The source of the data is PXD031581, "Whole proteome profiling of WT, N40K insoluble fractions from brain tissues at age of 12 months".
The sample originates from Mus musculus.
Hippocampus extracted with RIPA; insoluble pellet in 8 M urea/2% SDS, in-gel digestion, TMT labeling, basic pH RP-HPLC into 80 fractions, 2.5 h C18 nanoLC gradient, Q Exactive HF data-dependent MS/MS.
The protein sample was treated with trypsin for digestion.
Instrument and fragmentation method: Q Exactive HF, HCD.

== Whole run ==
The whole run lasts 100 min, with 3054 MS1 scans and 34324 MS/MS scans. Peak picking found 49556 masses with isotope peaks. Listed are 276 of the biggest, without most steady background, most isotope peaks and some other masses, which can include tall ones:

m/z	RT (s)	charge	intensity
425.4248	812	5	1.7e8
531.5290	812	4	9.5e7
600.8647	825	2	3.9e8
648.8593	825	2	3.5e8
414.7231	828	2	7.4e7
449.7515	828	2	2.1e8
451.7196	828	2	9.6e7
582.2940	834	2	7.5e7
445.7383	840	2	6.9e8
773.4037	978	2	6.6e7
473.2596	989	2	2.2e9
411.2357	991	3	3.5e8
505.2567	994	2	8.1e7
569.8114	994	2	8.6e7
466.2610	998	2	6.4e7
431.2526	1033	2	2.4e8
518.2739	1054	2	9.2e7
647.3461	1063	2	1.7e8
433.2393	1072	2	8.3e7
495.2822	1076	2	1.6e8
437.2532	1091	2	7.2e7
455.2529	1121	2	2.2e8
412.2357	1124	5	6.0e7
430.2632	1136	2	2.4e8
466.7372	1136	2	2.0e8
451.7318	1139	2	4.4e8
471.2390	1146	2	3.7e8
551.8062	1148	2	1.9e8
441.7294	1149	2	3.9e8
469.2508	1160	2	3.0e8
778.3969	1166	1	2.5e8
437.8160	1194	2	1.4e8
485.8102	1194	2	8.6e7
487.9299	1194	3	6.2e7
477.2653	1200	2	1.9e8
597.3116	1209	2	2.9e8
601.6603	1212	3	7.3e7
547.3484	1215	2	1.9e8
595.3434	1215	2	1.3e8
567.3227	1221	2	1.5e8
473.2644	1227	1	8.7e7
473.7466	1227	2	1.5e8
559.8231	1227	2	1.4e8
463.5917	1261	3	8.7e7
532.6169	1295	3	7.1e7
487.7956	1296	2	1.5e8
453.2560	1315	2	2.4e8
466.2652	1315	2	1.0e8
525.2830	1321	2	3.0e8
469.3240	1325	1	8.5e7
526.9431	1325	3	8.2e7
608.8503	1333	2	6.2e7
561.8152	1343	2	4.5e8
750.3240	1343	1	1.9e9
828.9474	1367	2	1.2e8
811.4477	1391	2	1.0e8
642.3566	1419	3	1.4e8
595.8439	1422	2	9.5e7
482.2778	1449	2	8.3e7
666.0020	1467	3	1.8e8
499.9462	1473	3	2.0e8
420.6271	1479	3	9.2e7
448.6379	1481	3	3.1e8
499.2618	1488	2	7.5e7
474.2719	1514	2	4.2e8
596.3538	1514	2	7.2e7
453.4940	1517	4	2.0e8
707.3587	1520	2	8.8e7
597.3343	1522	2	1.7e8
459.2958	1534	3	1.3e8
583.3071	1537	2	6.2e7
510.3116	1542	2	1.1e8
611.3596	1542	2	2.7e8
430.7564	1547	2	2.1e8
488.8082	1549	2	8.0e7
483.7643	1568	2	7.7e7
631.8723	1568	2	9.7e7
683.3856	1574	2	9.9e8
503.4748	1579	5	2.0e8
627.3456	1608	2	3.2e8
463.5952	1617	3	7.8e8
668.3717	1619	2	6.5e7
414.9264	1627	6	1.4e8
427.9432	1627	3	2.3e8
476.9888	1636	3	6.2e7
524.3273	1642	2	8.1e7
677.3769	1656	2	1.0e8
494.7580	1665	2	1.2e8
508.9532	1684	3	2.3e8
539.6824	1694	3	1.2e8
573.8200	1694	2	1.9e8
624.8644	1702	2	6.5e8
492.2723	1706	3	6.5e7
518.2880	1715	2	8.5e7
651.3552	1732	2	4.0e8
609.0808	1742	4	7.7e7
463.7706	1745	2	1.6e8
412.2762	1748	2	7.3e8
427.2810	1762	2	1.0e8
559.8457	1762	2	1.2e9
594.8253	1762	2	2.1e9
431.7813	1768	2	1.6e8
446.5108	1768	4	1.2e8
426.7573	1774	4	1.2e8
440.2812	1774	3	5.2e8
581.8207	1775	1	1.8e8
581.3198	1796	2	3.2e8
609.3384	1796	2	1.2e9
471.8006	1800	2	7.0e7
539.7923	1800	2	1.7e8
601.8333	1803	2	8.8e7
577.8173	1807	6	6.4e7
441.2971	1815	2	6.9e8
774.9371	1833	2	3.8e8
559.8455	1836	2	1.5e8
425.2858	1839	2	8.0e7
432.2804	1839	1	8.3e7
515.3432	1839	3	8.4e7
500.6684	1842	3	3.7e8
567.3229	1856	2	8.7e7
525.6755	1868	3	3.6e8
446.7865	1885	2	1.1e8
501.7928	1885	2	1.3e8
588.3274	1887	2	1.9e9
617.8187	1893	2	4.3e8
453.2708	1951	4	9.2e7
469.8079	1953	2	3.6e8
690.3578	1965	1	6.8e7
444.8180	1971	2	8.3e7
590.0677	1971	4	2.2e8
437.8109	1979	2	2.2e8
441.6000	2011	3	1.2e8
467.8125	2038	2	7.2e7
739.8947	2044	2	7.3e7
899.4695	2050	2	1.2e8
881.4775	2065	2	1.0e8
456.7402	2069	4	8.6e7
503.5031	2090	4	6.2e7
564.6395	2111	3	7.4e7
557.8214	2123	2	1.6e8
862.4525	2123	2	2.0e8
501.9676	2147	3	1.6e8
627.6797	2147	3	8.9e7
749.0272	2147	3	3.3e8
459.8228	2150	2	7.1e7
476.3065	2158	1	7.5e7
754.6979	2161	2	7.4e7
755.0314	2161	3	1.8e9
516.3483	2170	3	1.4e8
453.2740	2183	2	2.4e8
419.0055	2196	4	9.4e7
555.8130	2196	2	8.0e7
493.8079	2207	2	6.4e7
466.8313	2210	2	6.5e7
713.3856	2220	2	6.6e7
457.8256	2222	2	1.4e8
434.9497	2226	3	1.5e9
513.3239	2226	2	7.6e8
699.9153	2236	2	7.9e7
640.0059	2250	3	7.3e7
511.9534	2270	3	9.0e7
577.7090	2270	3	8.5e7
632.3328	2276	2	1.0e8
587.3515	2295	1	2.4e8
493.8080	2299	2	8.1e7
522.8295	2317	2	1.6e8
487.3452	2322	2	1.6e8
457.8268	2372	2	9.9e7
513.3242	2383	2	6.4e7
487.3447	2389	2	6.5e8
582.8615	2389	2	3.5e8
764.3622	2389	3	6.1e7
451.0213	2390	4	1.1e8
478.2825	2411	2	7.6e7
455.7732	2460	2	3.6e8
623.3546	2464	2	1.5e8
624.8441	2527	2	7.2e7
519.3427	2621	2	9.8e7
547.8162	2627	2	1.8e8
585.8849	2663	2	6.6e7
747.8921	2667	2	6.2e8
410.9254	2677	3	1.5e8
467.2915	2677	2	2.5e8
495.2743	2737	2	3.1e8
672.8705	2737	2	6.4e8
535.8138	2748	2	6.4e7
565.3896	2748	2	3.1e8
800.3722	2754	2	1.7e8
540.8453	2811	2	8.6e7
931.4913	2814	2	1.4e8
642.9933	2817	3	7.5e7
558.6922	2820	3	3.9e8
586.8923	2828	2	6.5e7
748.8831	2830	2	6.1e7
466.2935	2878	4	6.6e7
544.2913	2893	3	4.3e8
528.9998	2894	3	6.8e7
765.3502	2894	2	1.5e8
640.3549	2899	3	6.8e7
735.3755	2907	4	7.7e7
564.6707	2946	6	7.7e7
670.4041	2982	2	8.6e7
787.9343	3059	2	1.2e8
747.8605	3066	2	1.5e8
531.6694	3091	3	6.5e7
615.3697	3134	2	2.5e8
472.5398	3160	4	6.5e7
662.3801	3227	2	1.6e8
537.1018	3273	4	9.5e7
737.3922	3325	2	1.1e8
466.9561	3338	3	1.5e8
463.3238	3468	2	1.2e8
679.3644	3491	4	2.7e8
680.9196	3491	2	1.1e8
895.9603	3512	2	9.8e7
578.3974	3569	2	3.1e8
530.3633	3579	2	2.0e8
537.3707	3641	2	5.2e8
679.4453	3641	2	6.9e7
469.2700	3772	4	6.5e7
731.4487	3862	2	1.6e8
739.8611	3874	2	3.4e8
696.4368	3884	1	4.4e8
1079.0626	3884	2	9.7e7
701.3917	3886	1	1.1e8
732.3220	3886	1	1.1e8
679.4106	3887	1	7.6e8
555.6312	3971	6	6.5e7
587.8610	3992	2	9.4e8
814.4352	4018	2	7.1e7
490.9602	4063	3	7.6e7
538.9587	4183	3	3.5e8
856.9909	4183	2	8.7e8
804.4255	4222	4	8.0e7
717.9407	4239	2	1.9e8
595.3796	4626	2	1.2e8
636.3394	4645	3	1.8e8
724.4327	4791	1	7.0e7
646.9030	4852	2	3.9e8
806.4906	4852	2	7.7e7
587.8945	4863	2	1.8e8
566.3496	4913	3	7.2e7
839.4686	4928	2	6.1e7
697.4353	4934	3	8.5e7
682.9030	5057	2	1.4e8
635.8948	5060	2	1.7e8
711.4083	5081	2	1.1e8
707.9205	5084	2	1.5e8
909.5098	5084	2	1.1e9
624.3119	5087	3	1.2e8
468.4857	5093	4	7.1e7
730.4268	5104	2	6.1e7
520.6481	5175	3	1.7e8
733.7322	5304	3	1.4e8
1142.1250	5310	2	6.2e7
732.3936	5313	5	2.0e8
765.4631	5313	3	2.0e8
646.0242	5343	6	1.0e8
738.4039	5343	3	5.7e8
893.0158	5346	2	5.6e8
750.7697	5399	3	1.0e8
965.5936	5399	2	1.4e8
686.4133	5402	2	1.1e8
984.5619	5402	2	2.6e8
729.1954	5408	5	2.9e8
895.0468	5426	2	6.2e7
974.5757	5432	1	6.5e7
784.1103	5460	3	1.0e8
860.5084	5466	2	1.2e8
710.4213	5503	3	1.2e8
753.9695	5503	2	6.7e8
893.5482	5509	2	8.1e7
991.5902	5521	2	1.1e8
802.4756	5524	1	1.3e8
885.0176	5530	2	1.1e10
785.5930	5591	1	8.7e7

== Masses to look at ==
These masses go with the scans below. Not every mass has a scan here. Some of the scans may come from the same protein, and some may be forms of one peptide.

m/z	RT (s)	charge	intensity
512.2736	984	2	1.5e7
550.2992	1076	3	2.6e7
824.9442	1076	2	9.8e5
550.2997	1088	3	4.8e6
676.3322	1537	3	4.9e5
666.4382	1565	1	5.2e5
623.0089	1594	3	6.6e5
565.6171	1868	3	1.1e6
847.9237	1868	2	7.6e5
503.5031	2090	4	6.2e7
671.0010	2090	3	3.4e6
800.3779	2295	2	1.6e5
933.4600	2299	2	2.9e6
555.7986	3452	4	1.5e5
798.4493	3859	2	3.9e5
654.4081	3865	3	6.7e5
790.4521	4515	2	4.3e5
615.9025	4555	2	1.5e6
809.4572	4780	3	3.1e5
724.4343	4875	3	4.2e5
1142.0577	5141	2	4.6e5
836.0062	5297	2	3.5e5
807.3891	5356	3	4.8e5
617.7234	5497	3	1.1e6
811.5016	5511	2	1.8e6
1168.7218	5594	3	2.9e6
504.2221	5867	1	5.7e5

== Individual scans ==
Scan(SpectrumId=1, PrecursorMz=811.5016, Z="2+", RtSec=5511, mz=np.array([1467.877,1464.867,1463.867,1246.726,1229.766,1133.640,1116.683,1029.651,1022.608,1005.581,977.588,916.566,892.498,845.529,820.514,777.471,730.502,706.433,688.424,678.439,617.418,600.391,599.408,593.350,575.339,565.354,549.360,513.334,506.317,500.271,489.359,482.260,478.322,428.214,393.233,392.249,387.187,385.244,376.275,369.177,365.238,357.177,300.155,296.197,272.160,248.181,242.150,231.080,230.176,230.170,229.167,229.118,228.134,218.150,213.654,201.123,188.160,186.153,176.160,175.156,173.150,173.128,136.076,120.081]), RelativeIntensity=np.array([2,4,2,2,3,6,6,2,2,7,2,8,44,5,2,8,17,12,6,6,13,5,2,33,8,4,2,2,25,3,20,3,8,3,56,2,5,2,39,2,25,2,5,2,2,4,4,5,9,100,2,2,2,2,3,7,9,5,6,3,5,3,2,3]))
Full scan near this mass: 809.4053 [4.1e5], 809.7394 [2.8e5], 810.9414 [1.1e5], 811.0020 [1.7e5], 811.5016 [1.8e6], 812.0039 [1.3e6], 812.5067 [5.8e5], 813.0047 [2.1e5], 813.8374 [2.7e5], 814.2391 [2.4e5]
Explained peaks: 136.08 [imm(Y)], 173.13 [IS-CO internal], 201.12 [IS internal], 229.12 [DI internal], 230.17 [whole tag], 242.15 [IQ internal], 272.16 [SIA internal], 300.16 [IAD internal], 357.18 [DIQ internal], 365.24 [a_1], 376.28 [y_1], 385.24 [ISIA internal], 387.19 [SIAD internal], 393.23 [b_1], 428.21 [ADIQ internal], 478.32 [a_2], 489.36 [y_2], 506.32 [b_2], 565.35 [a_3], 575.34 [b_3-H2O], 593.35 [b_3], 599.41 [y_3-H2O], 600.39 [y_3-NH3], 617.42 [y_3], 678.44 [a_4], 688.42 [b_4-H2O], 706.43 [b_4], 730.50 [y_4], 777.47 [b_5], 845.53 [y_5], 892.50 [b_6], 916.57 [y_6], 977.59 [a_7], 1005.58 [b_7], 1029.65 [y_7], 1116.68 [y_8], 1133.64 [b_8], 1229.77 [y_9], 1246.73 [b_9]
Proposed peptides:
* [+229.1629]-YISIADIQIK[+229.1629], probability 99%
Source protein: Striatin-interacting proteins 2 (Strip2, Q8C9H6)

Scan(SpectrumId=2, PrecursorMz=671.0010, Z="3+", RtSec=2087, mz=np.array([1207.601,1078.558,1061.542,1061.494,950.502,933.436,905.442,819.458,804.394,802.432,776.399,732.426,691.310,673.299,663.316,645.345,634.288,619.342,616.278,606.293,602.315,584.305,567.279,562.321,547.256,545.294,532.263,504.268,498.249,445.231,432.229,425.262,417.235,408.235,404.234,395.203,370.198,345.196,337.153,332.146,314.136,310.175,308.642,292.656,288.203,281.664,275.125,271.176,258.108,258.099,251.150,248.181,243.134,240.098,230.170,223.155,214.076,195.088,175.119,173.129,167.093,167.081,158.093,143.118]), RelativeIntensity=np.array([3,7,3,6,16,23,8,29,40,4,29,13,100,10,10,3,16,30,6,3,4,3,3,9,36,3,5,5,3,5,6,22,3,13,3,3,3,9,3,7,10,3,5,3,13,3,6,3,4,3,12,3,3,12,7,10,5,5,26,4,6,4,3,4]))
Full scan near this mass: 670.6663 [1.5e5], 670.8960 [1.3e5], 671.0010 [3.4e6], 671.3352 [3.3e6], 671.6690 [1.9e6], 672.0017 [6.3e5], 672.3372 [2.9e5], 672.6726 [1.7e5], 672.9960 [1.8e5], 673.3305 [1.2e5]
Explained peaks: 158.09 [y_1-NH3], 167.09 [GH-CO internal], 175.12 [y_1], 195.09 [GH internal], 223.16 [HI-CO internal], 230.17 [whole tag], 240.10 [EQ-H2O internal], 243.13 [LE internal], 251.15 [HI internal], 258.11 [EQ internal], 271.18 [y_2-NH3], 275.13 [HH internal], 281.66 [y_4++], 288.20 [y_2], 310.18 [y_5++], 332.15 [GHH internal], 345.20 [b_1], 395.20 [SIGH internal], 404.23 [a_2], 408.24 [y_3-NH3], 425.26 [y_3], 432.23 [b_2], 445.23 [IGHH internal], 545.29 [y_4-NH3], 547.26 [b_3], 562.32 [y_4], 602.32 [y_5-NH3], 606.29 [a_4], 616.28 [b_4-H2O], 619.34 [y_5], 634.29 [b_4], 663.32 [a_5], 673.30 [b_5-H2O], 691.31 [b_5], 732.43 [y_6], 776.40 [a_6], 802.43 [y_7-NH3], 804.39 [b_6], 819.46 [y_7], 905.44 [a_7], 933.44 [b_7], 950.50 [y_8], 1061.49 [b_8], 1078.56 [y_9], 1207.60 [y_10]
Proposed peptides:
* [+229.1629]-DSDSGLEQMSIGHHIR, probability 99%
Source protein: Myeloid leukemia factor 2 (Mlf2, Q99KX1)

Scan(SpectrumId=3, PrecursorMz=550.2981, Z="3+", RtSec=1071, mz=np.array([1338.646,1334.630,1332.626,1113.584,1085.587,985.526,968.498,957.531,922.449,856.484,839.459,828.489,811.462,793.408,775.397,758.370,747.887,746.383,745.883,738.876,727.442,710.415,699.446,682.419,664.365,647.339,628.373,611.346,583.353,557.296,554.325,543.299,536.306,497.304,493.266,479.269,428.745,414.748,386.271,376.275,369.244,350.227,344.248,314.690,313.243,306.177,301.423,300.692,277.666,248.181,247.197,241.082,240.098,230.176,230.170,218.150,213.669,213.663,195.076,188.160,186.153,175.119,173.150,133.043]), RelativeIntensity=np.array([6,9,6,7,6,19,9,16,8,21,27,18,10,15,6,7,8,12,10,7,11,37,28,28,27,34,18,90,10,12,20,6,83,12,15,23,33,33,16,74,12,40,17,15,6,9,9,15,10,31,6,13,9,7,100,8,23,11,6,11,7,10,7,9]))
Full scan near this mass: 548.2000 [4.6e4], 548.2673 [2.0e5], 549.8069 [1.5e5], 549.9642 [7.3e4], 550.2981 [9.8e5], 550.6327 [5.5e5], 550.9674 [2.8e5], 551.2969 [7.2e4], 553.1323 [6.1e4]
Explained peaks: 133.04 [imm(C(cam))], 230.17 [whole tag], 277.67 [b_3-NH3++], 306.18 [b_4-NH3++], 314.69 [b_4++], 376.28 [y_1], 386.27 [b_1], 428.75 [b_6++], 493.27 [b_7++], 497.30 [b_2-NH3], 536.31 [y_2], 554.33 [b_3-NH3], 557.30 [b_8++], 611.35 [b_4-NH3], 628.37 [b_4], 647.34 [y_3-NH3], 664.37 [y_3], 699.45 [a_5], 710.42 [b_5-NH3], 727.44 [b_5], 775.40 [y_4-H2O], 793.41 [y_4], 828.49 [a_6], 839.46 [b_6-NH3], 856.48 [b_6], 922.45 [y_5], 957.53 [a_7], 968.50 [b_7-NH3], 985.53 [b_7], 1085.59 [a_8], 1113.58 [b_8]
Proposed peptides:
* [+229.1629]-RQGGVEEQC[+57.0215]K[+229.1629], probability 99%
Source protein: Dedicator of cytokinesis protein 9 (Dock9, Q8BIK4)

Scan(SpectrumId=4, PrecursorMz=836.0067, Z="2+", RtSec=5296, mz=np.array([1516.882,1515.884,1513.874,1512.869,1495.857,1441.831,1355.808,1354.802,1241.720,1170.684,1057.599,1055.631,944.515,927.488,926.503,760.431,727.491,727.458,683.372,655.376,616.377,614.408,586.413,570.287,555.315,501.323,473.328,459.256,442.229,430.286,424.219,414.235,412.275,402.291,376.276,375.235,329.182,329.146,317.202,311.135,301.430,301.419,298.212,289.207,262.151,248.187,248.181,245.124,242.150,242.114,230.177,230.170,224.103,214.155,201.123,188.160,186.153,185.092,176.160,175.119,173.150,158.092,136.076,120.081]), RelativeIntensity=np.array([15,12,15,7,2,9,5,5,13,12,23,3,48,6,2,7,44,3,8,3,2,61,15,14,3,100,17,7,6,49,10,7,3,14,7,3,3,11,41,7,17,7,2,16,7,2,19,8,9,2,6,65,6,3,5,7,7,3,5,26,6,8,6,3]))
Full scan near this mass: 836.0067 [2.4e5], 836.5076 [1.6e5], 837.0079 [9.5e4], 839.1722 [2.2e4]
Explained peaks: 158.09 [y_1-NH3], 175.12 [y_1], 185.09 [PS internal], 201.12 [SL internal], 214.16 [LQ-CO internal], 224.10 [PSG-H2O internal], 230.17 [whole tag], 242.11 [PSG internal], 242.15 [LQ internal], 245.12 [y_2-NH3], 262.15 [y_2], 289.21 [a_1], 298.21 [LAI internal], 317.20 [b_1], 329.15 [PSGS internal], 329.18 [SLQ internal], 375.24 [y_3], 402.29 [a_2], 412.28 [b_2-H2O], 430.29 [b_2], 442.23 [PSGSL internal], 473.33 [a_3], 501.32 [b_3], 570.29 [PSGSLQ internal], 586.41 [a_4], 614.41 [b_4], 616.38 [y_5], 727.49 [b_5], 760.43 [y_7], 926.50 [y_9-H2O], 927.49 [y_9-NH3], 944.52 [y_9], 1055.63 [b_9], 1057.60 [y_10], 1170.68 [y_11], 1241.72 [y_12], 1354.80 [y_13], 1355.81 [y_13 iso1]
Proposed peptides:
* [+229.1629]-SLAILPSGSLQISR, probability 99%
Source protein: Hemicentin-1 (Hmcn1, D3YXG0)

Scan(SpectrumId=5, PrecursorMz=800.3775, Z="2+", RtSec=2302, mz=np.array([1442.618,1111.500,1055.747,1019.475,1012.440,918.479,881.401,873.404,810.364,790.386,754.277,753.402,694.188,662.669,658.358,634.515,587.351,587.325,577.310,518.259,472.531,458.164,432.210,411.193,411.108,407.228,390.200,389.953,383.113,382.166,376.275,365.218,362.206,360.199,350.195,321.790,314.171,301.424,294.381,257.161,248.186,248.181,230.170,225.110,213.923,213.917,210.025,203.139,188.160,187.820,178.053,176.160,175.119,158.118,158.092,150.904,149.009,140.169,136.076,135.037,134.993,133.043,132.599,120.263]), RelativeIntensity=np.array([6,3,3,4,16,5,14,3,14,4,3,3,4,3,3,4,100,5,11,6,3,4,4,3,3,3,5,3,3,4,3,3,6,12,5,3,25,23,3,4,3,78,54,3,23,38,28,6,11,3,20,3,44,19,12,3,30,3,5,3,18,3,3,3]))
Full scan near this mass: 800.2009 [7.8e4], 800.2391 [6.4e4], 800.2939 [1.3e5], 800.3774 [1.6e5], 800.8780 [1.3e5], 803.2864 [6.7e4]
Explained peaks: 133.04 [imm(C(cam))], 136.08 [imm(Y)], 158.09 [y_1-NH3], 175.12 [y_1], 230.17 [whole tag], 360.20 [y_3], 362.21 [a_1], 390.20 [b_1], 518.26 [b_2], 790.39 [y_7], 810.36 [b_4], 881.40 [b_5], 1012.44 [b_6], 1111.50 [b_7]
Proposed peptides:
* [+229.1629]-C[+57.0215]QYEAMVEANR, probability 99%

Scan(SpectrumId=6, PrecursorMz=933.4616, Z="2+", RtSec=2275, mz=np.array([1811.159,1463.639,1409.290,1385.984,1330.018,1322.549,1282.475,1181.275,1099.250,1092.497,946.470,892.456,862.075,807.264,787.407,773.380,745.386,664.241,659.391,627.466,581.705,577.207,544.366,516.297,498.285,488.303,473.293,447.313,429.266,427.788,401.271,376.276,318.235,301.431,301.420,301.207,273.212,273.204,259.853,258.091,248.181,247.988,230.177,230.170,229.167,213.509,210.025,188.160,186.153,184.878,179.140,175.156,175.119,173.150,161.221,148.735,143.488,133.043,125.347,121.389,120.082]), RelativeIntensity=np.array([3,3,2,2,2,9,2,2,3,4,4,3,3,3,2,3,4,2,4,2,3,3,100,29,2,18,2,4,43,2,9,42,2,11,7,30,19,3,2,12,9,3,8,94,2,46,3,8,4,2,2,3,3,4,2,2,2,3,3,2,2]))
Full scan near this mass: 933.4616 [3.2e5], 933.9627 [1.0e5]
Explained peaks: 120.08 [imm(F)], 133.04 [imm(C(cam))], 230.17 [whole tag], 258.09 [PC[+57.0215] internal], 273.21 [a_1], 301.21 [b_1], 376.28 [y_1], 401.27 [a_2], 429.27 [b_2], 447.31 [y_2], 488.30 [a_3], 498.29 [b_3-H2O], 516.30 [b_3], 544.37 [y_3], 577.21 [PC[+57.0215]FGD internal], 659.39 [y_4], 745.39 [a_5], 773.38 [b_5], 946.47 [y_7], 1092.50 [b_8], 1322.55 [b_10]
Proposed peptides:
* [+229.1629]-AQSPC[+57.0215]FGDDDPAK[+229.1629], probability 99%
Source protein: Secernin-1 (Scrn1, Q9CZC8)

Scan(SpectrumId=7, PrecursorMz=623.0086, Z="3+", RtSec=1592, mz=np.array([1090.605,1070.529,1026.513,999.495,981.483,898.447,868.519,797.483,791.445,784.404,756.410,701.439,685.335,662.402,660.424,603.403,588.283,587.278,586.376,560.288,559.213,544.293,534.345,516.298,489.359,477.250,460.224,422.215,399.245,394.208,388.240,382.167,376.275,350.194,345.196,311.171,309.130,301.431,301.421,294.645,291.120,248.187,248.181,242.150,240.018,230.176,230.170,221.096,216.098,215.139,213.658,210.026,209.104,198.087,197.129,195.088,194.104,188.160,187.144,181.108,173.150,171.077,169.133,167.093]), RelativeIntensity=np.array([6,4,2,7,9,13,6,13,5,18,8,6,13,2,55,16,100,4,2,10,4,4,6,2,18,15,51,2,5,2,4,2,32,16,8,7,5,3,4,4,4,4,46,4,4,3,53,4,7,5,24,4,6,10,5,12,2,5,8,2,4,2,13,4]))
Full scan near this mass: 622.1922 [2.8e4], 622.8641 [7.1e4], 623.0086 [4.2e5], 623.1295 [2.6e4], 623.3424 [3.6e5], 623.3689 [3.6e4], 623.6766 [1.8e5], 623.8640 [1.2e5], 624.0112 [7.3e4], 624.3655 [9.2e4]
Explained peaks: 167.09 [HG-CO internal], 169.13 [PV-CO internal], 181.11 [AH-CO internal], 195.09 [HG internal], 197.13 [PV internal], 198.09 [NT-H2O internal], 209.10 [AH internal], 216.10 [NT internal], 230.17 [whole tag], 309.13 [HGN internal], 311.17 [PVN internal], 345.20 [b_1], 376.28 [y_1], 399.25 [y_5++], 422.22 [HGNL internal], 460.22 [b_2], 489.36 [y_2], 560.29 [a_3], 586.38 [y_3-NH3], 588.28 [b_3], 603.40 [y_3], 660.42 [y_4], 685.34 [b_4], 756.41 [a_5], 784.40 [b_5], 797.48 [y_5], 868.52 [y_6], 898.45 [b_6], 981.48 [b_7-H2O], 999.50 [b_7], 1070.53 [b_8]
Proposed peptides:
* [+229.1629]-DDQPVNTAHGNLK[+229.1629], probability 99%
Source protein: Hemicentin-1 (Hmcn1, D3YXG0)

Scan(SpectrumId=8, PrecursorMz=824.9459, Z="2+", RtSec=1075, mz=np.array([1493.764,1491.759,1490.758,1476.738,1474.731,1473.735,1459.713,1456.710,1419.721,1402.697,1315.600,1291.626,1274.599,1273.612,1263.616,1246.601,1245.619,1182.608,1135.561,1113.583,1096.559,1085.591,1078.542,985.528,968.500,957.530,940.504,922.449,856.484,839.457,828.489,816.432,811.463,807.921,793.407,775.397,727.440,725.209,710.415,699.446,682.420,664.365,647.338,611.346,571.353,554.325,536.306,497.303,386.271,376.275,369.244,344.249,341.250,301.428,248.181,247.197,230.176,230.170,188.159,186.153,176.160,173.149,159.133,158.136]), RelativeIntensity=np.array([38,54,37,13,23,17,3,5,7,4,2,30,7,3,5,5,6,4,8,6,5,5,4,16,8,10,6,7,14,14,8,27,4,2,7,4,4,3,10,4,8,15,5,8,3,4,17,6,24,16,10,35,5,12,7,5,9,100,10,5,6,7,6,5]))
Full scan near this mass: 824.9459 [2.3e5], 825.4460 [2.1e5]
The same neutral mass as scan 3, at another charge and at about the same time. Shared peaks include scan 3's b_6, b_7, b_8, y_1, y_2, y_3, y_4 and y_5.
Explained peaks: 230.17 [whole tag], 376.28 [y_1], 386.27 [b_1], 497.30 [b_2-NH3], 536.31 [y_2], 554.33 [b_3-NH3], 571.35 [b_3], 611.35 [b_4-NH3], 647.34 [y_3-NH3], 664.37 [y_3], 699.45 [a_5], 710.42 [b_5-NH3], 727.44 [b_5], 775.40 [y_4-H2O], 793.41 [y_4], 816.43 [prec-NH3++], 828.49 [a_6], 839.46 [b_6-NH3], 856.48 [b_6], 922.45 [y_5], 957.53 [a_7], 968.50 [b_7-NH3], 985.53 [b_7], 1078.54 [y_7], 1085.59 [a_8], 1096.56 [b_8-NH3], 1113.58 [b_8], 1135.56 [y_8], 1245.62 [y_9-H2O], 1246.60 [y_9-NH3], 1263.62 [y_9], 1273.61 [b_9]
Proposed peptides:
* [+229.1629]-RQGGVEEQC[+57.0215]K[+229.1629], probability 99%
Source protein: Dedicator of cytokinesis protein 9 (Dock9, Q8BIK4)

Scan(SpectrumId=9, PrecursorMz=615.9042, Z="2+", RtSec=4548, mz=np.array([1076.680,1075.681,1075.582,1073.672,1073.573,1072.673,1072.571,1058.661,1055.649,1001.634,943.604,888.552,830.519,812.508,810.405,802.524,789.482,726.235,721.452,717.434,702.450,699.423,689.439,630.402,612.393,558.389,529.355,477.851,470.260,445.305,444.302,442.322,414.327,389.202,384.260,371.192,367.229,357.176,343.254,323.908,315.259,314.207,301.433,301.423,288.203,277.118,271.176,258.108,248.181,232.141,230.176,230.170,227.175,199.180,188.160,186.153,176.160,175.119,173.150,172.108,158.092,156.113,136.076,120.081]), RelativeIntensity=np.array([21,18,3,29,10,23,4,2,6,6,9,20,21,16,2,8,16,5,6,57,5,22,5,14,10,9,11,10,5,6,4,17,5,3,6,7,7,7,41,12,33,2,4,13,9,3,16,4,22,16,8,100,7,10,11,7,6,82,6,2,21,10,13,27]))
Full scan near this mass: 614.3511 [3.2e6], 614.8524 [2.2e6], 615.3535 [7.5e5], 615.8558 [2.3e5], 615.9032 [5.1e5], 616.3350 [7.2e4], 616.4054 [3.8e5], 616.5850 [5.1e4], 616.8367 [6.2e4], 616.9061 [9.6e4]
Explained peaks: 158.09 [y_1-NH3], 175.12 [y_1], 199.18 [II-CO internal], 227.18 [II internal], 230.17 [whole tag], 271.18 [y_2-NH3], 288.20 [y_2], 314.21 [SII internal], 315.26 [a_1], 343.25 [b_1], 384.26 [y_3-NH3], 389.20 [STSI internal], 414.33 [a_2], 442.32 [b_2], 529.36 [b_3], 612.39 [b_4-H2O], 630.40 [b_4], 689.44 [a_5], 699.42 [b_5-H2O], 702.45 [y_6], 717.43 [b_5], 789.48 [y_7], 802.52 [a_6], 812.51 [b_6-H2O], 830.52 [b_6], 888.55 [y_8], 943.60 [b_7]
Proposed peptides:
* [+229.1629]-LVSTSIIIR, probability 99%
Source protein: Intermembrane lipid transfer protein VPS13C (Vps13c, Q8BX70)

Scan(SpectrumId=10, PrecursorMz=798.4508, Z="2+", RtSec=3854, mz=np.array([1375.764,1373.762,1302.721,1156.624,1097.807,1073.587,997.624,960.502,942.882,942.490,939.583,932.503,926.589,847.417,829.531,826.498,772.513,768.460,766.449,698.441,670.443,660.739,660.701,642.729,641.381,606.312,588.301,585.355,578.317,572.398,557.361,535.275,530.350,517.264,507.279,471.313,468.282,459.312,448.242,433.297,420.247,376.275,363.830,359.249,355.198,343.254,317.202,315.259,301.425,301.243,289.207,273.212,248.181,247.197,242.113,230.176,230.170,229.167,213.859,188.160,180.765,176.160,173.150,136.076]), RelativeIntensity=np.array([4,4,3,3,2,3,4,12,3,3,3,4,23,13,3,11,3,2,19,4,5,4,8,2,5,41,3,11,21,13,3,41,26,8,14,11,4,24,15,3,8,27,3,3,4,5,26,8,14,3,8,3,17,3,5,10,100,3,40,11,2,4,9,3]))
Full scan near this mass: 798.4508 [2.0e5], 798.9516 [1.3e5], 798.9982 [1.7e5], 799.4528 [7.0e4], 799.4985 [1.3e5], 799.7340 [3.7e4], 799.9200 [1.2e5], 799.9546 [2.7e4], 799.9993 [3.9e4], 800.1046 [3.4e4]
Explained peaks: 230.17 [whole tag], 242.11 [PGS internal], 289.21 [a_1], 317.20 [b_1], 355.20 [PGSL internal], 359.25 [y_1-NH3], 376.28 [y_1], 420.25 [a_2], 448.24 [b_2], 459.31 [y_2-CH4SO], 468.28 [PGSLL internal], 507.28 [a_3], 517.26 [b_3-H2O], 535.28 [b_3], 572.40 [y_3-CH4SO], 578.32 [a_4], 588.30 [b_4-H2O], 606.31 [b_4], 766.45 [prec-CH4SO++], 772.51 [y_5-CH4SO], 829.53 [y_6-CH4SO], 847.42 [b_7], 926.59 [y_7-CH4SO], 932.50 [a_8], 942.49 [b_8-H2O], 960.50 [b_8], 997.62 [y_8-CH4SO], 1073.59 [b_9], 1156.62 [b_10-CH4SO]
Proposed peptides:
* [+229.1629]-SMSAPGSLLM[+15.9949]K[+229.1629], probability 99%
Source protein: Calcium/calmodulin-dependent protein kinase kinase 1 (Camkk1, Q8VBY2)
Further peaks fit a co-eluting peptide: [+229.1629]-LQNLQLQPGK[+229.1629], 2+, precursor 799.00. Ions: 433.30 [y_2], 471.31 [b_2], 530.35 [y_3], 585.36 [b_3], 698.44 [b_4], 826.50 [b_5], 939.58 [b_6]

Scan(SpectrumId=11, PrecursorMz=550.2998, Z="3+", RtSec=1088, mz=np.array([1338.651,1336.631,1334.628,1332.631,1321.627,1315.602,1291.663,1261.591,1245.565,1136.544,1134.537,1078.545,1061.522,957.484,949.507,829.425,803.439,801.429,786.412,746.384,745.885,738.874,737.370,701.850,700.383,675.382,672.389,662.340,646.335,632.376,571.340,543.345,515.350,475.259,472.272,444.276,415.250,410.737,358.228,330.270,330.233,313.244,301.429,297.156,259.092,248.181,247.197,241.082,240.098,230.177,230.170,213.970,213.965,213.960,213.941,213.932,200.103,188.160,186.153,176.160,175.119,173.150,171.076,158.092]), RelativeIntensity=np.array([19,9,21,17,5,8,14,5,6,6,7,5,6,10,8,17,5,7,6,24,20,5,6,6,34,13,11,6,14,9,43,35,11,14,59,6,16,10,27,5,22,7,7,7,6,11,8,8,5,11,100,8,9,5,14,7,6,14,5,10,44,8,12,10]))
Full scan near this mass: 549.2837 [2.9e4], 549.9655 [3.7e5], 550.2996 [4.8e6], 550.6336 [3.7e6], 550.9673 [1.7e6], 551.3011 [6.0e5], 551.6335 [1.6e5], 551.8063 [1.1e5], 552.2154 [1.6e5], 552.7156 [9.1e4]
Explained peaks: 158.09 [y_1-NH3], 175.12 [y_1], 230.17 [whole tag], 241.08 [EE-H2O internal], 259.09 [EE internal], 330.23 [a_1], 358.23 [b_1], 410.74 [y_4++], 415.25 [b_2], 444.28 [a_3], 472.27 [b_3], 475.26 [y_5++], 515.35 [y_2-NH3], 543.35 [a_4], 571.34 [b_4], 646.34 [y_9++], 672.39 [a_5], 675.38 [y_3-NH3], 700.38 [b_5], 801.43 [a_6], 803.44 [y_4-NH3], 829.43 [b_6], 949.51 [y_5], 957.48 [b_7], 1061.52 [y_6-NH3], 1078.55 [y_6], 1291.66 [y_9]
Proposed peptides:
* [+229.1629]-QGGVEEQC[+57.0215]K[+229.1629]R, probability 99%
Source protein: Dedicator of cytokinesis protein 9 (Dock9, Q8BIK4)

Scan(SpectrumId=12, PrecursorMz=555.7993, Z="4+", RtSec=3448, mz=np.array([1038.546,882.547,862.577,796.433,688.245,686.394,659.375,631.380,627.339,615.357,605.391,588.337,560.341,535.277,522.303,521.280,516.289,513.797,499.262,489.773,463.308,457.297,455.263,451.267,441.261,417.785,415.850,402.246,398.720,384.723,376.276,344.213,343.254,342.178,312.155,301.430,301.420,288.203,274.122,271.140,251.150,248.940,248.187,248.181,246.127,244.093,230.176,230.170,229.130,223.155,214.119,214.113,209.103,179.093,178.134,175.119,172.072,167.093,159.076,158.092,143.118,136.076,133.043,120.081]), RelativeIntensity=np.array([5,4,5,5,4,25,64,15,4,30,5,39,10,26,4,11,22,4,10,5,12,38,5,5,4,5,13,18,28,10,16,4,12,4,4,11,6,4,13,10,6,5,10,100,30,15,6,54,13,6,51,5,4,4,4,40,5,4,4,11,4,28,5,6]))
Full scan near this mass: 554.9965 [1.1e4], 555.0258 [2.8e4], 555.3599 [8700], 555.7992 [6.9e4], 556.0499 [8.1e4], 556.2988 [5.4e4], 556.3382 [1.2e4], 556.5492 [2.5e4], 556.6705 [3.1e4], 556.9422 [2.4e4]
Explained peaks: 133.04 [imm(C(cam))], 158.09 [y_1-NH3], 172.07 [NG internal], 175.12 [y_1], 209.10 [AH internal], 214.12 [VN internal], 223.16 [HL-CO internal], 229.13 [y_2-NH3], 230.17 [whole tag], 246.13 [LC[+57.0215]-CO internal], 251.15 [HL internal], 271.14 [VNG internal], 274.12 [LC[+57.0215] internal], 342.18 [AVNG internal], 343.25 [b_1], 398.72 [b_5++], 402.25 [y_4], 455.26 [b_6++], 457.30 [b_2], 499.26 [y_5-NH3], 516.29 [y_5], 535.28 [b_7++], 560.34 [a_3], 588.34 [b_3], 615.36 [y_6], 627.34 [b_9++], 631.38 [a_4], 659.38 [b_4], 686.39 [y_7], 796.43 [b_5], 1038.55 [y_11]
Proposed peptides:
* [+229.1629]-INMAHLC[+57.0215]IAGSHAVNGVAR, probability 99%
Source protein: Glycogen phosphorylase, muscle form (Pygm, Q9WUB3)

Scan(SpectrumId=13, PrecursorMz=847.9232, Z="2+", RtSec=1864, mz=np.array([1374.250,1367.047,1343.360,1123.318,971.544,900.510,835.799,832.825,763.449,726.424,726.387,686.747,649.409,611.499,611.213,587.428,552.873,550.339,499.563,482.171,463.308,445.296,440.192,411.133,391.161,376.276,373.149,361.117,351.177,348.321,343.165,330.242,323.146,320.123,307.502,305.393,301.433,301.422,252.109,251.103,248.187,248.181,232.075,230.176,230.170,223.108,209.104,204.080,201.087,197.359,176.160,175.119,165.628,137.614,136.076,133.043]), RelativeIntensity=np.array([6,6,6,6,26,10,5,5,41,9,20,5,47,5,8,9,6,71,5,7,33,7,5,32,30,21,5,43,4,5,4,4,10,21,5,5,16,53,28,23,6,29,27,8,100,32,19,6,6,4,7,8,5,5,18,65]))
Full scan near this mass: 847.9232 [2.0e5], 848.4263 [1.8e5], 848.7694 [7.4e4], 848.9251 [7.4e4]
Explained peaks: 133.04 [imm(C(cam))], 136.08 [imm(Y)], 223.11 [a_2], 230.17 [whole tag], 251.10 [b_2], 323.15 [AHN internal], 351.18 [HNV internal], 361.12 [C[+57.0215]AE internal], 376.28 [y_1], 411.13 [b_3], 445.30 [y_2-H2O], 463.31 [y_2], 482.17 [b_4], 550.34 [y_3], 611.21 [b_5], 649.41 [y_4], 763.45 [y_5], 900.51 [y_6], 971.54 [y_7]
Proposed peptides:
* SYC[+57.0215]AEIAHNVSSK[+229.1629], probability 99%
Source protein: Large ribosomal subunit protein eL32 (Rpl32, P62911)

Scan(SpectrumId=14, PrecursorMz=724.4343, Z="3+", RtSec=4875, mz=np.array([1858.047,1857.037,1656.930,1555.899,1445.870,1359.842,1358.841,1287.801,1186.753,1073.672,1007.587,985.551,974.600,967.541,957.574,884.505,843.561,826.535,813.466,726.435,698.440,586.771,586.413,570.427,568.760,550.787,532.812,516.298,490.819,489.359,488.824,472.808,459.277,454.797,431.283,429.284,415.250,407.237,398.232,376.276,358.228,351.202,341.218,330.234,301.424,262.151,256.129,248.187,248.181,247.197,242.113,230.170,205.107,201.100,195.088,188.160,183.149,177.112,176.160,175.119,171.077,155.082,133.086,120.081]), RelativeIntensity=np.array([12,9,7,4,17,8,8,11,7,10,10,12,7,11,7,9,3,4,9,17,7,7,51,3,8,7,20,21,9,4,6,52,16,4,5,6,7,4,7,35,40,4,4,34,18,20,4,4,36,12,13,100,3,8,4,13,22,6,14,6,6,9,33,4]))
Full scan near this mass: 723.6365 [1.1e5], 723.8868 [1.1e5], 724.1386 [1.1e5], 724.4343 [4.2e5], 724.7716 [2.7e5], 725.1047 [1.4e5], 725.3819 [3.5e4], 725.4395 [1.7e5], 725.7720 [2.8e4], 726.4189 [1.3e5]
Explained peaks: 230.17 [whole tag], 256.13 [TGP internal], 330.23 [a_1], 358.23 [b_1], 376.28 [y_1], 431.28 [a_2], 459.28 [b_2], 489.36 [y_2], 516.30 [b_3], 586.41 [y_3], 698.44 [a_5], 726.44 [b_5], 813.47 [b_6], 826.54 [y_5-NH3], 843.56 [y_5], 884.51 [b_7], 957.57 [y_6-NH3], 967.54 [b_8-H2O], 974.60 [y_6], 985.55 [b_8], 1073.67 [y_7], 1186.75 [y_8], 1287.80 [y_9], 1358.84 [y_10], 1359.84 [y_10 iso1], 1445.87 [y_11]
Proposed peptides:
* [+229.1629]-QTGPISATLVMTRPIK[+229.1629], probability 90%
Source protein: Fibulin-5 (Fbln5, Q9WVH9)

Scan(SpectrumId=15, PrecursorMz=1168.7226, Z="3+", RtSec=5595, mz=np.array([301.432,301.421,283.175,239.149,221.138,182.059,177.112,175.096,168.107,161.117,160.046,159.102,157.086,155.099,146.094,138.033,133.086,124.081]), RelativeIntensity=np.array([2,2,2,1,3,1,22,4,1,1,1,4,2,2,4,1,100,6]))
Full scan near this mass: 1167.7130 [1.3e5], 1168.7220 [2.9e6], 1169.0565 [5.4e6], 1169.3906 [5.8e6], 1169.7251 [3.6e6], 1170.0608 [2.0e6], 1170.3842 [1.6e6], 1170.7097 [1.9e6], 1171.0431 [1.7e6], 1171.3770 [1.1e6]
Explained peaks: no ion series assigned
Proposed peptides: unassigned

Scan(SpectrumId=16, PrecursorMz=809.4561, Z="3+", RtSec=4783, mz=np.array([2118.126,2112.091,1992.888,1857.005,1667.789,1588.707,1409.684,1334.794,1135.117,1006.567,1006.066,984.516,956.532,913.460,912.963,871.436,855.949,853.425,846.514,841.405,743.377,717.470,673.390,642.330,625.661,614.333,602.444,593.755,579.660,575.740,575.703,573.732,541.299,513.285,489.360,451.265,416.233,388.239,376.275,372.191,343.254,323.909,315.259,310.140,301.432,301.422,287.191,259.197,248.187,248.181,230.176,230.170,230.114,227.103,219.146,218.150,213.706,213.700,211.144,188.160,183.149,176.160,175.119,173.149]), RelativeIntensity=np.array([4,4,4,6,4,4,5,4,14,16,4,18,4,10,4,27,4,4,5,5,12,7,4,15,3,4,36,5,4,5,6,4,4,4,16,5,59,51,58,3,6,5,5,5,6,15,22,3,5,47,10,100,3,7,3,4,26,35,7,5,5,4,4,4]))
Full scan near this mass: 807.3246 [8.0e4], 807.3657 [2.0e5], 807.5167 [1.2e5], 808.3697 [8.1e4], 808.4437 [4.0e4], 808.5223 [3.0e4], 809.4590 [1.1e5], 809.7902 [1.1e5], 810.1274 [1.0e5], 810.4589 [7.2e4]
Explained peaks: 183.15 [LP-CO internal], 211.14 [LP internal], 227.10 [EP internal], 230.11 [TQ internal], 230.17 [whole tag], 259.20 [a_1], 287.19 [b_1], 376.28 [y_1], 388.24 [a_2], 416.23 [b_2], 489.36 [y_2], 513.29 [b_3], 602.44 [y_3], 614.33 [a_4], 642.33 [b_4], 717.47 [y_4], 743.38 [b_5], 846.51 [y_5], 853.43 [b_6-H2O], 871.44 [b_6], 912.96 [b_14++], 984.52 [b_7], 1006.07 [y_15++]
Proposed peptides:
* [+229.1629]-GEPETQLPLTREEDLIK[+229.1629], probability 99%
Source protein: Protein CLEC16A (Clec16a, Q80U30)

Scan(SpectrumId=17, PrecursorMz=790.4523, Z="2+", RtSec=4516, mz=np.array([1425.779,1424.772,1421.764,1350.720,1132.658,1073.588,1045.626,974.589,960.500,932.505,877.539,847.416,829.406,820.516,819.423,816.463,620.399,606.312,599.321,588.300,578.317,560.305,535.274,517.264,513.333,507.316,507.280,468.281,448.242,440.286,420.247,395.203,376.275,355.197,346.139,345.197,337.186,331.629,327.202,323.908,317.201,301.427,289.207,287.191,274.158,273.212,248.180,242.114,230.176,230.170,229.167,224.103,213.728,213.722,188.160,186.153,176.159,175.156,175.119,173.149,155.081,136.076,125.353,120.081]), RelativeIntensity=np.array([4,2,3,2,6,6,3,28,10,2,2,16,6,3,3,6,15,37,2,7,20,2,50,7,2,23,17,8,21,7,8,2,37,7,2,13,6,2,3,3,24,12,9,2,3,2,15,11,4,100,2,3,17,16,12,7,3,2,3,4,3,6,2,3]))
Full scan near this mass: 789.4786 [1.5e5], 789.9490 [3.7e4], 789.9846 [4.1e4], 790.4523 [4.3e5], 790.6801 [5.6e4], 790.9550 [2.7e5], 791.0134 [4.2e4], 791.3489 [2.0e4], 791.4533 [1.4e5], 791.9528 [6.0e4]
Against scan 10, the neutral mass is about 16.00 Da lighter. The peaks in common include scan 10's b_1, b_2, b_3, b_4, b_7, b_8, b_9 and y_1.
Explained peaks: 155.08 [PG internal], 224.10 [PGS-H2O internal], 230.17 [whole tag], 242.11 [PGS internal], 289.21 [a_1], 317.20 [b_1], 355.20 [PGSL internal], 376.28 [y_1], 420.25 [a_2], 448.24 [b_2], 468.28 [PGSLL internal], 507.28 [a_3], 507.32 [y_2], 517.26 [b_3-H2O], 535.27 [b_3], 578.32 [a_4], 588.30 [b_4-H2O], 599.32 [PGSLLM internal], 606.31 [b_4], 620.40 [y_3], 819.42 [a_7], 820.52 [y_5], 829.41 [b_7-H2O], 847.42 [b_7], 877.54 [y_6], 932.51 [a_8], 960.50 [b_8], 974.59 [y_7], 1045.63 [y_8], 1073.59 [b_9], 1132.66 [y_9]
Proposed peptides:
* [+229.1629]-SMSAPGSLLMK[+229.1629], probability 99%
Source protein: Calcium/calmodulin-dependent protein kinase kinase 1 (Camkk1, Q8VBY2)

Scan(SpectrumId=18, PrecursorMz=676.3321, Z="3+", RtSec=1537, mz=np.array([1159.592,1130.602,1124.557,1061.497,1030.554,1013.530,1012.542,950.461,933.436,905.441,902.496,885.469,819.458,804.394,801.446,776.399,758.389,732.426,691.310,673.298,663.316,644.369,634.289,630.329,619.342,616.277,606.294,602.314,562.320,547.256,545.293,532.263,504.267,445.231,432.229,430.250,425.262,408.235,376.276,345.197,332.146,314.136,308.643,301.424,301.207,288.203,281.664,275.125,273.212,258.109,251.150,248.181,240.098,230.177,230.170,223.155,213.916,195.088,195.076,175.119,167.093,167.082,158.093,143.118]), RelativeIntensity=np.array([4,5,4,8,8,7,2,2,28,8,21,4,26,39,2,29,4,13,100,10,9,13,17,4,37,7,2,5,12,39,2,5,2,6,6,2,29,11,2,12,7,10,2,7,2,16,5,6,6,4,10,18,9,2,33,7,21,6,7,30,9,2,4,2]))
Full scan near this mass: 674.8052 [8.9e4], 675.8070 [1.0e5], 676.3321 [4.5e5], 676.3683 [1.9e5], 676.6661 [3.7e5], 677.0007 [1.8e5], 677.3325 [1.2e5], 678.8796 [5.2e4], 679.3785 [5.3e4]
Relative to scan 2, this peptide measures about 15.99 Da heavier. Shared peaks include that scan's y_1, y_2, y_3, y_4, y_4++, y_5, y_6 and y_7.
Explained peaks: 158.09 [y_1-NH3], 167.09 [GH-CO internal], 175.12 [y_1], 195.09 [GH internal], 223.16 [HI-CO internal], 230.17 [whole tag], 240.10 [EQ-H2O internal], 251.15 [HI internal], 258.11 [EQ internal], 275.13 [HH internal], 281.66 [y_4++], 288.20 [y_2], 332.15 [GHH internal], 345.20 [b_1], 408.24 [y_3-NH3], 425.26 [y_3], 432.23 [b_2], 445.23 [IGHH internal], 545.29 [y_4-NH3], 547.26 [b_3], 562.32 [y_4], 602.31 [y_5-NH3], 606.29 [a_4], 616.28 [b_4-H2O], 619.34 [y_5], 634.29 [b_4], 663.32 [a_5], 673.30 [b_5-H2O], 691.31 [b_5], 732.43 [y_6], 776.40 [a_6], 801.45 [y_7-H2O], 804.39 [b_6], 819.46 [y_7], 902.50 [y_8-CH4SO], 905.44 [a_7], 933.44 [b_7], 1030.55 [y_9-CH4SO], 1061.50 [b_8], 1159.59 [y_10-CH4SO]
Proposed peptides:
* [+229.1629]-DSDSGLEQM[+15.9949]SIGHHIR, probability 99%
Source protein: Myeloid leukemia factor 2 (Mlf2, Q99KX1)

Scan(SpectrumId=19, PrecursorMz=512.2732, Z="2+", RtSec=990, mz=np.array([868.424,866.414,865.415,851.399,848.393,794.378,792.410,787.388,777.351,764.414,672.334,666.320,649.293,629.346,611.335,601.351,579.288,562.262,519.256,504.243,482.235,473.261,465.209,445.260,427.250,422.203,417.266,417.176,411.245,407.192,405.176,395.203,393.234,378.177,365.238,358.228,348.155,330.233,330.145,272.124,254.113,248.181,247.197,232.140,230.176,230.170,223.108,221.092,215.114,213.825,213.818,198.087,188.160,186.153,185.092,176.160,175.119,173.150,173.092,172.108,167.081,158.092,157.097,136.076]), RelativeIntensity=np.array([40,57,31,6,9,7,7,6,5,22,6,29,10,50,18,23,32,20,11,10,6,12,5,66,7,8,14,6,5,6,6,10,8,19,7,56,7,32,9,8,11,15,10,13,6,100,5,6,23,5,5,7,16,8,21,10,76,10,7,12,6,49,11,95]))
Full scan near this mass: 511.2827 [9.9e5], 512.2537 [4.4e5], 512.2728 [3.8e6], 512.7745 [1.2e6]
Explained peaks: 136.08 [imm(Y)], 157.10 [SP-CO internal], 158.09 [y_1-NH3], 167.08 [SP-H2O internal], 175.12 [y_1], 185.09 [SP internal], 215.11 [y_2-NH3], 221.09 [YG internal], 230.17 [whole tag], 232.14 [y_2], 254.11 [SPS-H2O internal], 272.12 [SPS internal], 330.15 [PSY-H2O internal], 330.23 [a_1], 348.16 [PSY internal], 358.23 [b_1], 378.18 [y_3-NH3], 395.20 [y_3], 405.18 [PSYG internal], 417.27 [a_2], 427.25 [b_2-H2O], 445.26 [b_2], 465.21 [y_4-NH3], 482.24 [y_4], 562.26 [y_5-NH3], 579.29 [y_5], 601.35 [a_4], 611.34 [b_4-H2O], 629.35 [b_4], 649.29 [y_6-NH3], 666.32 [y_6], 764.41 [a_5], 792.41 [b_5]
Proposed peptides:
* [+229.1629]-QSPSYGR, probability 99%
Source protein: Hornerin (HRNR, Q86YZ3, Homo sapiens), a common contaminant

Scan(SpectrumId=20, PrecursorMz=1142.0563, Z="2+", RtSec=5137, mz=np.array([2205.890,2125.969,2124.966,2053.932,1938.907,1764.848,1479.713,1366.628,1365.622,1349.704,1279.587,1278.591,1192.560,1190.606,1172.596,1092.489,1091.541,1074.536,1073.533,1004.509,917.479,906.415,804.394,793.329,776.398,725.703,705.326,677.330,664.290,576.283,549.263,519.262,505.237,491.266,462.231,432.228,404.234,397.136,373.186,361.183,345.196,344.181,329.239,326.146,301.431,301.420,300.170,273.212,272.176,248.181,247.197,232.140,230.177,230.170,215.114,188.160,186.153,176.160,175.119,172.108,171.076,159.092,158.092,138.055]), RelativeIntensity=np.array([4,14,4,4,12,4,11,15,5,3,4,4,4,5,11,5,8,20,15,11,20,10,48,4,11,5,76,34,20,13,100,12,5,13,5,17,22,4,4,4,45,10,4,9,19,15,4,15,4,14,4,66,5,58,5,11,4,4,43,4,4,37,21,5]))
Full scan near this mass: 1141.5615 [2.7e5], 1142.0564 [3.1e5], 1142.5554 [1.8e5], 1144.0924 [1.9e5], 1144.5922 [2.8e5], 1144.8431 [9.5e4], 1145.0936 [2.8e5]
Explained peaks: 158.09 [y_1-NH3], 175.12 [y_1], 230.17 [whole tag], 345.20 [b_1], 404.23 [a_2], 432.23 [b_2], 519.26 [a_3], 776.40 [a_6], 804.39 [b_6], 1479.71 [y_12], 1938.91 [y_17]
Proposed peptides:
* [+229.1629]-DSDSGLEQ[+0.9840]MSIGHHIRDR, probability 40%
Source protein: Myeloid leukemia factor 2 (Mlf2, Q99KX1), if the peptide is right

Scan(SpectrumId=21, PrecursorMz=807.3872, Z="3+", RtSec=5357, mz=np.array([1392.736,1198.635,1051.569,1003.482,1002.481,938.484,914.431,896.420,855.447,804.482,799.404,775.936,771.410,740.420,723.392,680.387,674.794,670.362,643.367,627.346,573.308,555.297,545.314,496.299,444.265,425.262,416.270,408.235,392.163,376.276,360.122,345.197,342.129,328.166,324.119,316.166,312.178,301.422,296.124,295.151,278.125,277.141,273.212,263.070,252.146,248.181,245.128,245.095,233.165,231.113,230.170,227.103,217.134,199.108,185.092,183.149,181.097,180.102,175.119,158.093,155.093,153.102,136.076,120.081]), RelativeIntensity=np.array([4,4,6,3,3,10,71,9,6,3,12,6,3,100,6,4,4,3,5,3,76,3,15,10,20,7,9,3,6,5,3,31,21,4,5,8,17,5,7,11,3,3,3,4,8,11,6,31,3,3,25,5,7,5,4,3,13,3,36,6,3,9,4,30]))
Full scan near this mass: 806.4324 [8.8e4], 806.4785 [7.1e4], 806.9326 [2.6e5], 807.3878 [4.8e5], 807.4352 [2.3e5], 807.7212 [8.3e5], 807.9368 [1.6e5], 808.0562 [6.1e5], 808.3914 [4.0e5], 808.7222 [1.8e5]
Explained peaks: 120.08 [imm(F)], 158.09 [y_1-NH3], 175.12 [y_1], 199.11 [EP-CO internal], 217.13 [PF-CO internal], 227.10 [EP internal], 230.17 [whole tag], 245.10 [PM[+15.9949] internal], 245.13 [PF internal], 263.07 [M[+15.9949]D internal], 295.15 [y_2-NH3], 312.18 [y_2], 316.17 [PFA internal], 324.12 [PED-H2O internal], 342.13 [PED internal], 345.20 [b_1], 360.12 [DPM[+15.9949] internal], 392.16 [PM[+15.9949]F internal], 408.24 [y_3-NH3], 416.27 [a_2], 425.26 [y_3], 444.27 [b_2], 496.30 [y_4], 545.31 [a_3], 555.30 [b_3-H2O], 573.31 [b_3], 643.37 [y_5], 670.36 [b_4], 723.39 [y_6-NH3], 740.42 [y_6], 771.41 [a_5], 799.40 [b_5], 855.45 [y_7], 896.42 [b_6-H2O], 914.43 [b_6], 938.48 [y_8-CH4SO], 1002.48 [y_8], 1003.48 [y_8 iso1], 1051.57 [y_9-CH4SO], 1198.64 [y_10-CH4SO]
Proposed peptides:
* [+229.1629]-DVEPEDPM[+15.9949]FLM[+15.9949]DPFAIHR, probability 99%
Source protein: Myeloid leukemia factor 2 (Mlf2, Q99KX1)

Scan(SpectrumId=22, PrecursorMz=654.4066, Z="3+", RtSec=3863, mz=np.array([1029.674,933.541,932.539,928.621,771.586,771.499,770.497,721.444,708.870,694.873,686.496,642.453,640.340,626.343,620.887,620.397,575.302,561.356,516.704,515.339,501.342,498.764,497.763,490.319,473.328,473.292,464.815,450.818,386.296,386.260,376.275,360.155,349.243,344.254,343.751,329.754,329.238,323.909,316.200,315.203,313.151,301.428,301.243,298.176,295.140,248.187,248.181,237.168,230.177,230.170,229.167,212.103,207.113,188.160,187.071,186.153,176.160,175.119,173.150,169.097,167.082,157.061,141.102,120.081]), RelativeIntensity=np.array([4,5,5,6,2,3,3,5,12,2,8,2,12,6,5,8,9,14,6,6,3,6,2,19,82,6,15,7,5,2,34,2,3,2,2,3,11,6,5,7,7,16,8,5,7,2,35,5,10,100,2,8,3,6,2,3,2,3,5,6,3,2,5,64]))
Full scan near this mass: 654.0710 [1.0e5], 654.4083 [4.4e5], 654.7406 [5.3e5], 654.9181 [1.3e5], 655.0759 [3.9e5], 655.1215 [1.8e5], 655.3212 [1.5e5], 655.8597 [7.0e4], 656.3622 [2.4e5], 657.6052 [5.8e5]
Explained peaks: 120.08 [imm(F)], 212.10 [PN internal], 230.17 [whole tag], 237.17 [y_2++], 295.14 [TPN-H2O internal], 301.24 [a_1], 313.15 [TPN internal], 329.24 [b_1], 343.75 [b_2++], 376.28 [y_1], 464.82 [b_4++], 473.33 [y_2], 515.34 [b_5++], 620.40 [y_3], 620.89 [b_7++], 686.50 [b_2], 721.44 [y_4], 771.59 [a_3], 928.62 [b_4], 932.54 [y_6], 933.54 [y_6 iso1], 1029.67 [b_5]
Proposed peptides:
* [+229.1629]-VK[+229.1629]LETPNTFPK[+229.1629], probability 99%
Source protein: Nucleolar and coiled-body phosphoprotein 1 (Nolc1, E9Q5C9)

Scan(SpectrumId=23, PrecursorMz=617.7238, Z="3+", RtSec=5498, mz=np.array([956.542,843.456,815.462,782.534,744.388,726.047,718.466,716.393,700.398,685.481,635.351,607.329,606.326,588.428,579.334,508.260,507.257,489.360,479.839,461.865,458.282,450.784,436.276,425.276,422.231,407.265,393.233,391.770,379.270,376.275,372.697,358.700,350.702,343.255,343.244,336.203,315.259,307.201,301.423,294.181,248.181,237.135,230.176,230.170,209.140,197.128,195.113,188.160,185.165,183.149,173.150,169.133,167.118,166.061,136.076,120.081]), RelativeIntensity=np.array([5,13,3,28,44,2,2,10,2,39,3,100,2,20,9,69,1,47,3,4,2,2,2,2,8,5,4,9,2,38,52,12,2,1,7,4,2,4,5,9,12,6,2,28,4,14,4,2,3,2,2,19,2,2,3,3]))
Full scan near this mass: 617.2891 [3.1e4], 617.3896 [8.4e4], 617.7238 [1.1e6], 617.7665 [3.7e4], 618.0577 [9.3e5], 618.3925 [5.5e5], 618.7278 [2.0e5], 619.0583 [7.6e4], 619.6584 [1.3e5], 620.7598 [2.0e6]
Explained peaks: 136.08 [imm(Y)], 167.12 [PP-CO internal], 169.13 [PV-CO internal], 195.11 [PP internal], 197.13 [PV internal], 209.14 [VH-CO internal], 230.17 [whole tag], 237.14 [VH internal], 294.18 [PPV internal], 336.20 [VHV internal], 343.24 [y_4++], 372.70 [b_4++], 376.28 [y_1], 391.77 [y_5++], 393.23 [b_1], 407.27 [LPPV internal], 422.23 [b_5++], 489.36 [y_2], 508.26 [b_2], 579.33 [a_3], 588.43 [y_3], 607.33 [b_3], 685.48 [y_4], 716.39 [a_4], 744.39 [b_4], 782.53 [y_5], 815.46 [a_5], 843.46 [b_5], 956.54 [b_6]
Proposed peptides:
* [+229.1629]-YDVHVLLPPVIK[+229.1629], probability 99%
Source protein: Hemicentin-1 (Hmcn1, D3YXG0)

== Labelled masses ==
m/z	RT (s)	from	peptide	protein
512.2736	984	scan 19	[+229.1629]-QSPSYGR	HRNR of Homo sapiens, a contaminant
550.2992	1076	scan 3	[+229.1629]-RQGGVEEQC[+57.0215]K[+229.1629]	Dock9
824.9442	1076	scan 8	[+229.1629]-RQGGVEEQC[+57.0215]K[+229.1629]	Dock9
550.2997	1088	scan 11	[+229.1629]-QGGVEEQC[+57.0215]K[+229.1629]R	Dock9
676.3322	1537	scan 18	[+229.1629]-DSDSGLEQM[+15.9949]SIGHHIR	Mlf2
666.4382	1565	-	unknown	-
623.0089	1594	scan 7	[+229.1629]-DDQPVNTAHGNLK[+229.1629]	Hmcn1
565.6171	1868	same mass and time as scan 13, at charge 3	SYC[+57.0215]AEIAHNVSSK[+229.1629]	Rpl32
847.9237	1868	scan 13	SYC[+57.0215]AEIAHNVSSK[+229.1629]	Rpl32
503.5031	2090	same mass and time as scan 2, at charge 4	[+229.1629]-DSDSGLEQMSIGHHIR	Mlf2
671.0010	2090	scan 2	[+229.1629]-DSDSGLEQMSIGHHIR	Mlf2
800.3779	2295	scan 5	[+229.1629]-C[+57.0215]QYEAMVEANR	-
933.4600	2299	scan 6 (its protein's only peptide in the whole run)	[+229.1629]-AQSPC[+57.0215]FGDDDPAK[+229.1629]	Scrn1 (rests on one peptide)
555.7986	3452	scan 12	[+229.1629]-INMAHLC[+57.0215]IAGSHAVNGVAR	Pygm
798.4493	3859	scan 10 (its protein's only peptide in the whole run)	[+229.1629]-SMSAPGSLLM[+15.9949]K[+229.1629]	Camkk1 (rests on one peptide)
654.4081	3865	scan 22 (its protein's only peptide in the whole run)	[+229.1629]-VK[+229.1629]LETPNTFPK[+229.1629]	Nolc1 (rests on one peptide)
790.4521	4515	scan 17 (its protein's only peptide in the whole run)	[+229.1629]-SMSAPGSLLMK[+229.1629]	Camkk1 (rests on one peptide)
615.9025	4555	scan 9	[+229.1629]-LVSTSIIIR	Vps13c
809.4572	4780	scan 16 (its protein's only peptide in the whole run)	[+229.1629]-GEPETQLPLTREEDLIK[+229.1629]	Clec16a (rests on one peptide)
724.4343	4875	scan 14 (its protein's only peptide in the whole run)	[+229.1629]-QTGPISATLVMTRPIK[+229.1629]	Fbln5 (rests on one peptide)
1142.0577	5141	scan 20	[+229.1629]-DSDSGLEQ[+0.9840]MSIGHHIRDR (only a guess)	Mlf2, if the peptide is right
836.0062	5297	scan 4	[+229.1629]-SLAILPSGSLQISR	Hmcn1
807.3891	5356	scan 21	[+229.1629]-DVEPEDPM[+15.9949]FLM[+15.9949]DPFAIHR	Mlf2
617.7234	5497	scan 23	[+229.1629]-YDVHVLLPPVIK[+229.1629]	Hmcn1
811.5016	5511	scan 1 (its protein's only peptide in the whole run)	[+229.1629]-YISIADIQIK[+229.1629]	Strip2 (rests on one peptide)
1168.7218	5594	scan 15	unknown	-
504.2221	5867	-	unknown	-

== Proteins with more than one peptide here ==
- Scans 2, 18 and 21: 2 peptides of Myeloid leukemia factor 2 (Mlf2, Q99KX1). These scans cover residues 7-24 and 142-157 of its 247 residues. Scan 20 may belong here too.
- Scans 3, 8 and 11: 2 peptides of Dedicator of cytokinesis protein 9 (Dock9, Q8BIK4). These scans cover residues 1894-1904 of its 2055 residues.
- Scans 4, 7 and 23: 3 peptides of Hemicentin-1 (Hmcn1, D3YXG0). These scans cover residues 1862-1874, 2860-2871 and 4033-4046 of its 5634 residues.